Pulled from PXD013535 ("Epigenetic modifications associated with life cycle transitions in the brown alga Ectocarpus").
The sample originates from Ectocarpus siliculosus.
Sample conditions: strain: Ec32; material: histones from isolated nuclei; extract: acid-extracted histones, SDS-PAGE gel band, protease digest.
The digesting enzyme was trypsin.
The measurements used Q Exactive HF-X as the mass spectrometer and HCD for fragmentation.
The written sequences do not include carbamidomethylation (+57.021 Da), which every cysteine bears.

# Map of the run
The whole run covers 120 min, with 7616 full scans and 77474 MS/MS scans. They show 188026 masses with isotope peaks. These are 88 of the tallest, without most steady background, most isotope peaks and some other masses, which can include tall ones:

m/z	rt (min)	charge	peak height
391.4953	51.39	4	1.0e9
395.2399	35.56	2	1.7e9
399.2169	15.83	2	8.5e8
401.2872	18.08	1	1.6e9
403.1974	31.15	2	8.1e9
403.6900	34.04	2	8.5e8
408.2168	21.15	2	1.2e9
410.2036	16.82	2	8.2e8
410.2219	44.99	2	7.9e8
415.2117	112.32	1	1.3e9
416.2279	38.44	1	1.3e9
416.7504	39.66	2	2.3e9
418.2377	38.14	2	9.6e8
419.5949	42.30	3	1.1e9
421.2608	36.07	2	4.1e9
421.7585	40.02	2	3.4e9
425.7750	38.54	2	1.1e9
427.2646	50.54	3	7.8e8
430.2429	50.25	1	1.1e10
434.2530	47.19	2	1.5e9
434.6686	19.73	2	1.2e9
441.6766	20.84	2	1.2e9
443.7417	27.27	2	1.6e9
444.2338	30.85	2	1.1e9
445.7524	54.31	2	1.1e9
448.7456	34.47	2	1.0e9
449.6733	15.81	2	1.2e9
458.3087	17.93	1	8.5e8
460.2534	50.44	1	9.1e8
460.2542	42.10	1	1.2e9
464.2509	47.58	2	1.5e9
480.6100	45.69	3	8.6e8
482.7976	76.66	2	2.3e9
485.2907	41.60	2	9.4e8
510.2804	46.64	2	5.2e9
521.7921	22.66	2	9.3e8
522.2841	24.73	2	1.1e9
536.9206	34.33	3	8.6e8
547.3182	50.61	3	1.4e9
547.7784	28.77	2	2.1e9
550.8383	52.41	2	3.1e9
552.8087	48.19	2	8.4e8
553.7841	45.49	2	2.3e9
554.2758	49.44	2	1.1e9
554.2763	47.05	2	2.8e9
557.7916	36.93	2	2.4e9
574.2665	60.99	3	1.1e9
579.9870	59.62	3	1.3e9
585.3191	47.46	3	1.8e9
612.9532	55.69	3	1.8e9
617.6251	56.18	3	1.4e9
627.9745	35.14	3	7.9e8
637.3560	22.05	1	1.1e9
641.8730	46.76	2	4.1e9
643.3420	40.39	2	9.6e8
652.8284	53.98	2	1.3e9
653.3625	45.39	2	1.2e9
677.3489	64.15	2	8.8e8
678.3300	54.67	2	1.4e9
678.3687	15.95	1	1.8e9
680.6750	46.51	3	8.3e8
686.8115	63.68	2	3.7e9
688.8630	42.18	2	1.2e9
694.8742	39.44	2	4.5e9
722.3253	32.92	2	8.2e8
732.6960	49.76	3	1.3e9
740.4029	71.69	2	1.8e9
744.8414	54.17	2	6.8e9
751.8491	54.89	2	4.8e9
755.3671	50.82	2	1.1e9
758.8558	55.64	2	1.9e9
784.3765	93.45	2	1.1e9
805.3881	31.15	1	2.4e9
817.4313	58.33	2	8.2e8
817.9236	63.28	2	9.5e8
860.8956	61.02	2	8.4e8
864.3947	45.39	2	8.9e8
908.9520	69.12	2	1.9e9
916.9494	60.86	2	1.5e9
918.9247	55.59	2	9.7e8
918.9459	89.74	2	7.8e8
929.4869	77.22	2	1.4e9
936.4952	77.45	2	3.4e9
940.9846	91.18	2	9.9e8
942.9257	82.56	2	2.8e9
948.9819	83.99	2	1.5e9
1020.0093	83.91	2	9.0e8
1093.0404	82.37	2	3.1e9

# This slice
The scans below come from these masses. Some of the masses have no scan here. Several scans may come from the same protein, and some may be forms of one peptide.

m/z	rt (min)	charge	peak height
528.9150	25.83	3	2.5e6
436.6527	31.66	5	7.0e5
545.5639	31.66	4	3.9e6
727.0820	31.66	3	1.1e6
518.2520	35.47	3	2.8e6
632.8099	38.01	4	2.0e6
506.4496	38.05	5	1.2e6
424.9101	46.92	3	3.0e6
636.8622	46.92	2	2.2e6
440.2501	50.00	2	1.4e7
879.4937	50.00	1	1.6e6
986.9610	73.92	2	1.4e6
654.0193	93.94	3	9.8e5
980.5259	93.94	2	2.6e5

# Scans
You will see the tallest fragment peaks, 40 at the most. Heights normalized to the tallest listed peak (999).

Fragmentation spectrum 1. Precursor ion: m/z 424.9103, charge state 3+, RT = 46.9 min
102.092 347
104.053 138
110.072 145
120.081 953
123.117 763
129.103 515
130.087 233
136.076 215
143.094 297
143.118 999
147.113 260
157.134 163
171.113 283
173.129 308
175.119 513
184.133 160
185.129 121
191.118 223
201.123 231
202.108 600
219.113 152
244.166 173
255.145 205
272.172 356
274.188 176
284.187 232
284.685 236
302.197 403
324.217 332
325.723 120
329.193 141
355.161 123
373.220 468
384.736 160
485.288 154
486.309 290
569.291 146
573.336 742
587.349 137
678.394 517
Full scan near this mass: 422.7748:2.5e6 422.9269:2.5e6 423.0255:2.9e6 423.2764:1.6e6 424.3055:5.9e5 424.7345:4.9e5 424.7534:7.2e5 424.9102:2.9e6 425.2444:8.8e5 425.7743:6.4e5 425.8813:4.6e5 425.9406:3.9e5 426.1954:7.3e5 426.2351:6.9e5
Candidate peptides:
1) EKDITLSLTPR (99%)
Source protein: ATP-dependent Clp protease ATP-binding subunit clpA homolog (clpC, D1J7B8)
Fragment assignments:
175.119: y1 +R
272.172: y2 +P
373.220: y3 +T
486.309: y4 +L
573.336: y5 +S
255.145: y2-NH3
355.161: b3-H2O
569.291: b5-H2O

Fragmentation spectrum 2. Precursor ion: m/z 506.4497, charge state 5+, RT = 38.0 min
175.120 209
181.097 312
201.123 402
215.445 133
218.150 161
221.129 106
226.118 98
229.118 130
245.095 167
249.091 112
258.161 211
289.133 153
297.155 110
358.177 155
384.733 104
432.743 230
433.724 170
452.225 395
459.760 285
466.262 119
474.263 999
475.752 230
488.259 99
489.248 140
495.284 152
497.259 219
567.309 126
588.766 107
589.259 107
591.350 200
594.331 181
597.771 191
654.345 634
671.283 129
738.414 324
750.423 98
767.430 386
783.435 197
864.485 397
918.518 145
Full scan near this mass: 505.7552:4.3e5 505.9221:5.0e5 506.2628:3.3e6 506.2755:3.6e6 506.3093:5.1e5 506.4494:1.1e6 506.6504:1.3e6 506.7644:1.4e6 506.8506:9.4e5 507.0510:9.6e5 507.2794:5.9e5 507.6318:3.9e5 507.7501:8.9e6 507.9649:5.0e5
Candidate peptides:
1) WVM(ox)IEHHSSAM(ox)PTAPAGLKPAQH (90%)
Source protein: a variant or close relative of Similar to Uncharacterized protein conserved in bacteria with a cystatin-like fold (Esi_0015_0187, D8LFP0)
Fragment assignments:
452.225: y4
750.423: y7 +GLK
918.518: y9 +PA
459.760: y9++
495.284: y10++ +A
594.331: y12++ +PT
597.771: b10++
671.283: b11++ +M(ox)
588.766: b10-H2O++
258.161: a2
226.118: internal-PAG
297.155: internal-PAQ
Likely co-fragmented peptide: M(ox)PLSTTFAK, 2+, precursor 506.26. Ions: y2 218.150, b2 245.095, b3 358.177, y6 654.345, y7 767.430, y8 864.485

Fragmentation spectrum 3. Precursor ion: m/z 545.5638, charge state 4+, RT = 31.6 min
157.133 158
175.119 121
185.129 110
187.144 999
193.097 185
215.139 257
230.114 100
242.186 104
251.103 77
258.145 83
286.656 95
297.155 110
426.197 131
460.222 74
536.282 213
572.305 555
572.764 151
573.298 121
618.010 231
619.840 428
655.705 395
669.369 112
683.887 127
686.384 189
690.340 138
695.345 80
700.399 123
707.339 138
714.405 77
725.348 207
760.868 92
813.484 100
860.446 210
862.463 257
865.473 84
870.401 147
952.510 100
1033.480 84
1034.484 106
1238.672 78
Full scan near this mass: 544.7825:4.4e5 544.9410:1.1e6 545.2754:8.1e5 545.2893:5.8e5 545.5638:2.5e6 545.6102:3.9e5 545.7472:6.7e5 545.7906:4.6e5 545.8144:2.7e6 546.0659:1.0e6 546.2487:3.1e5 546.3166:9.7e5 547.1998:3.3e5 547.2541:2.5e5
Candidate peptides:
1) TIIKEEVKPAQEIKPAQEK (99%)
Source protein: ATP-dependent Clp protease ATP-binding subunit clpA homolog (clpC, D1J7B8)
Fragment assignments:
572.305: y5
286.656: y5++
700.399: y6 +K
1238.672: y11
619.840: y11++
862.463: y15++
618.010: y16+++ +K
655.705: y17+++ +I
215.139: b2 +TI
714.405: b6
683.887: b12++
258.145: y2-H2O
187.144: a2
242.186: internal-IK
297.155: internal-PAQ
426.197: internal-PAQE

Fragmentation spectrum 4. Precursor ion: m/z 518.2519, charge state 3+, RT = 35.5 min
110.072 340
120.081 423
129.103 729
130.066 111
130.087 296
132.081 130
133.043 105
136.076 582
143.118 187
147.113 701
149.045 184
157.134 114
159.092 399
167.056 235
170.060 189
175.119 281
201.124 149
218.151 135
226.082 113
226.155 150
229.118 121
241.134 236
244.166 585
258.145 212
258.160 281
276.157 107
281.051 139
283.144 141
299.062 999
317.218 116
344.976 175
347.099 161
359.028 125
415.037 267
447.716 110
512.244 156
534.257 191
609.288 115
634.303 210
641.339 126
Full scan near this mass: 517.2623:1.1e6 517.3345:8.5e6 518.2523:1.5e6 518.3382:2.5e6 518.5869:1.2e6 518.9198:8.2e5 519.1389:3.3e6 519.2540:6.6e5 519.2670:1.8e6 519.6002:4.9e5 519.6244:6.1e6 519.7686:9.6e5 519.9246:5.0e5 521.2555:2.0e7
Candidate peptides:
1) WVMIEHHSSAMPK (90%)
Source protein: a variant or close relative of Similar to Uncharacterized protein conserved in bacteria with a cystatin-like fold (Esi_0015_0187, D8LFP0)
Fragment assignments:
147.113: y1 +K
244.166: y2 +P
447.716: y8++
634.303: y11++ +MIE
129.103: y1-H2O
130.087: y1-NH3
226.155: y2-H2O
258.160: a2
110.072: imm(H)
159.092: imm(W)

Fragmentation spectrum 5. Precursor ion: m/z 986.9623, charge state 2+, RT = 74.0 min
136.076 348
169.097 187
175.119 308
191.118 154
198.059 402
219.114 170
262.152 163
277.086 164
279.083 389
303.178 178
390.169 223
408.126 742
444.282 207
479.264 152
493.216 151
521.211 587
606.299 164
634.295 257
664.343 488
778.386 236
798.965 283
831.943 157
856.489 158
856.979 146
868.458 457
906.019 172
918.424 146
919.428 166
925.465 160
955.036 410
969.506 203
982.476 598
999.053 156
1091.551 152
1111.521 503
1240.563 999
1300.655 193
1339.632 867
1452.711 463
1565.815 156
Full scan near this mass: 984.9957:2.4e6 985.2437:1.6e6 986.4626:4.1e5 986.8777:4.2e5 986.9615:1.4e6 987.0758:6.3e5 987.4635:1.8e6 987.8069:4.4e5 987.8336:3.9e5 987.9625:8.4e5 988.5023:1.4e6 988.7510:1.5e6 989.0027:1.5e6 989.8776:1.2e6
Candidate peptides:
1) MM(ox)ELLVEEGFNPTYGAR (50%)
2) M(ox)MELLVEEGFNPTYGAR (50%)
Source protein: ATP-dependent Clp protease ATP-binding subunit clpA homolog (clpC, D1J7B8)
Fragment assignments under the best match:
175.119: y1 +R
303.178: y3 +GA
664.343: y6 +PTY
778.386: y7 +N
982.476: y9 +GF
1111.521: y10 +E
1240.563: y11 +E
1339.632: y12 +V
1452.711: y13 +L
279.083: b2 +MM(ox)
408.126: b3 +E
521.211: b4 +L
634.295: b5 +L
493.216: a4
606.299: a5
277.086: internal-M(ox)E
390.169: internal-M(ox)EL
136.076: imm(Y)

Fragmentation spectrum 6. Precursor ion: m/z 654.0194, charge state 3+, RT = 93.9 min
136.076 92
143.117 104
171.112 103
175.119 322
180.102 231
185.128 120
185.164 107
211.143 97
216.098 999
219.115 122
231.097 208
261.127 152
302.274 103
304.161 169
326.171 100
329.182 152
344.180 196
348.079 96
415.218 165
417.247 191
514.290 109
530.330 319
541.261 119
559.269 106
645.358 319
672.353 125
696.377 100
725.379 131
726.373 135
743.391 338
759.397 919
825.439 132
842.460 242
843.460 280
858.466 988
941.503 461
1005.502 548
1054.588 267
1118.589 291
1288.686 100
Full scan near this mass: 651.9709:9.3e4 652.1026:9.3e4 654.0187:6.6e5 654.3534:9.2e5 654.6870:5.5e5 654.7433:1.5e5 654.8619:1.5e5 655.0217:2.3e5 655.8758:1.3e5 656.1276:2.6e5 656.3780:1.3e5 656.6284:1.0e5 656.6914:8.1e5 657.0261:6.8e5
Candidate peptides:
1) TNITEIAVIM(ox)VNDLIER (99%)
Source protein: ATP-dependent Clp protease ATP-binding subunit clpA homolog (clpC, D1J7B8)
Fragment assignments:
175.119: y1 +R
304.161: y2 +E
417.247: y3 +I
530.330: y4 +L
645.358: y5 +D
759.397: y6 +N
858.466: y7 +V
1005.502: y8 +M(ox)
1118.589: y9 +I
1288.686: y11 +AV
216.098: b2 +TN
329.182: b3 +I
559.269: b5 +TE
672.353: b6 +I
743.391: b7 +A
842.460: b8 +V
941.503: y8-CH4SO
1054.588: y9-CH4SO
541.261: b5-H2O
725.379: b7-H2O
726.373: b7-NH3
825.439: b8-NH3
143.117: internal-AV-CO
171.112: internal-AV
185.128: internal-IA
231.097: internal-TE
261.127: internal-IM(ox)
326.171: internal-ITE-H2O
344.180: internal-ITE
415.218: internal-TEIA

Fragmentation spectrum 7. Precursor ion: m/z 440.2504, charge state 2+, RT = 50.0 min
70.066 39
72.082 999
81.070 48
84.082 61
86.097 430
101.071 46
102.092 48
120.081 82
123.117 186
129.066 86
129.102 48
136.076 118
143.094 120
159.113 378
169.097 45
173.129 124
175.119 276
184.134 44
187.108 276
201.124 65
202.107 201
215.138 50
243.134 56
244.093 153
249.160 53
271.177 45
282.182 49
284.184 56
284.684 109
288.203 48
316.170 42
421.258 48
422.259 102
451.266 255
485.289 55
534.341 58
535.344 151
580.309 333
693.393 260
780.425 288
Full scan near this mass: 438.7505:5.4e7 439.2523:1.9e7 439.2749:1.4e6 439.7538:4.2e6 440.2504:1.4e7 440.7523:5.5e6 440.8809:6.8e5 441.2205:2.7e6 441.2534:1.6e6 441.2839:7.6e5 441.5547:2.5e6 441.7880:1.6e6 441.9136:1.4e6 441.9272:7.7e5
Candidate peptides:
1) VSLEYLR (99%)
Source protein: ATP-dependent Clp protease ATP-binding subunit clpA homolog (clpC, D1J7B8)
Fragment assignments:
175.119: y1 +R
288.203: y2 +L
451.266: y3 +Y
580.309: y4 +E
693.393: y5 +L
780.425: y6 +S
187.108: b2 +VS
271.177: y2-NH3
169.097: b2-H2O
282.182: b3-H2O
159.113: a2
173.129: internal-SL-CO
201.124: internal-SL
215.138: internal-LE-CO
243.134: internal-LE
72.082: imm(V)
86.097: imm(L/I)
136.076: imm(Y)

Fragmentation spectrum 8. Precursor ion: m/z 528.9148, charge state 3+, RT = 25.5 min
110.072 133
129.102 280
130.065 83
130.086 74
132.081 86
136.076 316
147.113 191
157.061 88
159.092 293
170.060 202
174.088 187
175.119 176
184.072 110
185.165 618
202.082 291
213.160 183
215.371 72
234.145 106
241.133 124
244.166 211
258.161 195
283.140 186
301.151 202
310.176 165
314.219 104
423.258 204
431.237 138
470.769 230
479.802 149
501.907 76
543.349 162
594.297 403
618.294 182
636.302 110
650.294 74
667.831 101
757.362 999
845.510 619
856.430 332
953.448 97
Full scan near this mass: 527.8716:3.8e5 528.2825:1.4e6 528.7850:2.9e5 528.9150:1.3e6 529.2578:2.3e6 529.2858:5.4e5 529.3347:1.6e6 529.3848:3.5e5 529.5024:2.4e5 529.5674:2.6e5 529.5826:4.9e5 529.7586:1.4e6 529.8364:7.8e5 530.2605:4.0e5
Compared with scan 4, the neutral mass is about 31.99 Da heavier. The peaks in common include scan 4's y1 and y2. Shifted by that mass, divided by the ion's charge: scan 4's y11++ to 650.294.
Candidate peptides:
1) WVM(ox)IEHHSSAM(ox)PK (90%)
Source protein: a variant or close relative of Similar to Uncharacterized protein conserved in bacteria with a cystatin-like fold (Esi_0015_0187, D8LFP0)
Fragment assignments:
147.113: y1 +K
244.166: y2 +P
636.302: y6
650.294: y11++
129.102: y1-H2O
130.086: y1-NH3
618.294: y6-H2O
258.161: a2
110.072: imm(H)
159.092: imm(W)
Likely co-fragmented peptide: NSVYYQQR, 2+, precursor 529.26. Ions: y1 175.119, b2 202.082, b3 301.151, y3 431.237, y4 594.297, y5 757.362, y6 856.430

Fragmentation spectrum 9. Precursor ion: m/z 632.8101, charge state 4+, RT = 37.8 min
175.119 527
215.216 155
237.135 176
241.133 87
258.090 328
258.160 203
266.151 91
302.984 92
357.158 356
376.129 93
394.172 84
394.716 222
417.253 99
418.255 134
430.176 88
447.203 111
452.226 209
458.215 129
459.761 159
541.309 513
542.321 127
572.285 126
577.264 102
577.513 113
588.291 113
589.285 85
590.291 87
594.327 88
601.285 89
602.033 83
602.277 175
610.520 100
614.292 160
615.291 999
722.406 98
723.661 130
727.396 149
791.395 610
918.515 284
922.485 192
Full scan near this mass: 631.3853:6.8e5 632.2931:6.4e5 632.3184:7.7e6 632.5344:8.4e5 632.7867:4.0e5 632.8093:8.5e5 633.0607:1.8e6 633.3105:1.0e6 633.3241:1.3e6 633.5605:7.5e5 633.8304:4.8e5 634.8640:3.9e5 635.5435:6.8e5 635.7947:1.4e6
Same neutral mass as scan 2, at another charge and at about the same time. Shared peaks include scan 2's y4, y9, y9++ and y12++.
Candidate peptides:
1) WVM(ox)IEHHSSAM(ox)PTAPAGLKPAQH (60%)
Source protein: a variant or close relative of Similar to Uncharacterized protein conserved in bacteria with a cystatin-like fold (Esi_0015_0187, D8LFP0), if the peptide is right
Fragment assignments:
452.226: y4
918.515: y9
459.761: y9++
594.327: y12++ +PTA
258.160: a2

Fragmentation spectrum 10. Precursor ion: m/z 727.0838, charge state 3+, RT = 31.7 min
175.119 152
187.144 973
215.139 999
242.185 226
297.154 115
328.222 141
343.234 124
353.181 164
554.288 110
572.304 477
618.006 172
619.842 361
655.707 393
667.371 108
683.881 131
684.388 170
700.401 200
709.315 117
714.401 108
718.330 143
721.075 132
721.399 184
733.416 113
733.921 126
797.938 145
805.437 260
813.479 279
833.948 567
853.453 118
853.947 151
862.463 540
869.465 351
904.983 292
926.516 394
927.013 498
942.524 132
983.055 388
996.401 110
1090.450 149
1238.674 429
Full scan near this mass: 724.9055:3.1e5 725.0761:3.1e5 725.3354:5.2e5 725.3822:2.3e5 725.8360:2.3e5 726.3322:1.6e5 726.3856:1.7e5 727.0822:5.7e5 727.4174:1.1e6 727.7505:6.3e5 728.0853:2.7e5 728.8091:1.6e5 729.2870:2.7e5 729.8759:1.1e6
The same neutral mass as scan 3, at another charge and at about the same time. Recurring here: scan 3's b12++, y5, y6, y11, y11++, y15++, y16+++ and y17+++.
Candidate peptides:
1) TIIKEEVKPAQEIKPAQEK (99%)
Source protein: ATP-dependent Clp protease ATP-binding subunit clpA homolog (clpC, D1J7B8)
Fragment assignments:
572.304: y5
700.401: y6 +K
942.524: y8 +EI
1238.674: y11 +PAQ
619.842: y11++
733.416: y13++ +VK
797.938: y14++ +E
862.463: y15++ +E
926.516: y16++ +K
618.006: y16+++
983.055: y17++ +I
655.707: y17+++
215.139: b2 +TI
328.222: b3 +I
714.401: b6 +KEE
813.479: b7 +V
683.881: b12++
554.288: y5-H2O
853.453: y15-H2O++
853.947: y15-NH3++
187.144: a2
721.075: precursor-H2O+++
721.399: precursor-NH3+++
242.185: internal-IK
297.154: internal-PAQ
684.388: b12++ isotope
733.921: y13++ isotope
927.013: y16++ isotope

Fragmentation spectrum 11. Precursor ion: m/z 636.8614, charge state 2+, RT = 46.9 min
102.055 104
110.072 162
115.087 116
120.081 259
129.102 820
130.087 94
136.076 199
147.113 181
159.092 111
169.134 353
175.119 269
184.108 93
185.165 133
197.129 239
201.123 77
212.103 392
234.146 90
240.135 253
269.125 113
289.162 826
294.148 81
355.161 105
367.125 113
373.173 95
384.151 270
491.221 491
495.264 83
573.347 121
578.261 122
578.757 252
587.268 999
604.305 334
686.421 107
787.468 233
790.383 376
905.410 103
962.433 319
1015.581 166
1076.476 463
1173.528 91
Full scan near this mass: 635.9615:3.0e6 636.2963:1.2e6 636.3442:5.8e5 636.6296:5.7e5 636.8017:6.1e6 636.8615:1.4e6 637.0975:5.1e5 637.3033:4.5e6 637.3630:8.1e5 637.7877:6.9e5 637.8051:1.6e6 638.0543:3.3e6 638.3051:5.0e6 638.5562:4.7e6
Candidate peptides:
1) EKDITLSLTPR (90%)
Source protein: ATP-dependent Clp protease ATP-binding subunit clpA homolog (clpC, D1J7B8)
Fragment assignments:
175.119: y1 +R
686.421: y6
787.468: y7 +T
1015.581: y9 +DI
373.173: b3 +EKD
240.135: b2-H2O
355.161: b3-H2O
102.055: a1
Likely co-fragmented peptide: VPNGDWISDNR, 2+, precursor 636.80. Ions: b2 197.129, y2 289.162, y4 491.221, y5 604.305, y6 790.383, y7 905.410, y8 962.433, y9 1076.476, y10 1173.528

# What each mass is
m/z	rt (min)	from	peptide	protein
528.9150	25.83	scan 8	WVM(ox)IEHHSSAM(ox)PK	a variant or close relative of Similar to Uncharacterized protein conserved in bacteria with a cystatin-like fold (D8LFP0)
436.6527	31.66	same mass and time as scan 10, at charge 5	TIIKEEVKPAQEIKPAQEK	clpC
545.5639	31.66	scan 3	TIIKEEVKPAQEIKPAQEK	clpC
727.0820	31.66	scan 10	TIIKEEVKPAQEIKPAQEK	clpC
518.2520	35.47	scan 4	WVMIEHHSSAMPK	a variant or close relative of Similar to Uncharacterized protein conserved in bacteria with a cystatin-like fold (D8LFP0)
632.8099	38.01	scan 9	WVM(ox)IEHHSSAM(ox)PTAPAGLKPAQH (uncertain)	a variant or close relative of Similar to Uncharacterized protein conserved in bacteria with a cystatin-like fold (D8LFP0), if the peptide is right
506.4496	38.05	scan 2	WVM(ox)IEHHSSAM(ox)PTAPAGLKPAQH	a variant or close relative of Similar to Uncharacterized protein conserved in bacteria with a cystatin-like fold (D8LFP0)
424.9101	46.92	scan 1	EKDITLSLTPR	clpC
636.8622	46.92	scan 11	EKDITLSLTPR	clpC
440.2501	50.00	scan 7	VSLEYLR	clpC
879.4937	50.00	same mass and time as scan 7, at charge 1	VSLEYLR	clpC
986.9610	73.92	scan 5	MM(ox)ELLVEEGFNPTYGAR (site uncertain)	clpC
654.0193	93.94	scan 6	TNITEIAVIM(ox)VNDLIER	clpC
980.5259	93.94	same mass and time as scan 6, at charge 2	TNITEIAVIM(ox)VNDLIER	clpC

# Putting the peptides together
- Scans 1, 3, 5, 6, 7, 10 and 11: 5 peptides of ATP-dependent Clp protease ATP-binding subunit clpA homolog (clpC, D1J7B8). These scans cover residues 753-769, 773-800, 814-820 and 849-867 of its 903 residues.
- Scans 2, 4 and 8: 2 peptides of Similar to Uncharacterized protein conserved in bacteria with a cystatin-like fold (Esi_0015_0187, D8LFP0) or of its close relatives. Scan 9 may belong here too.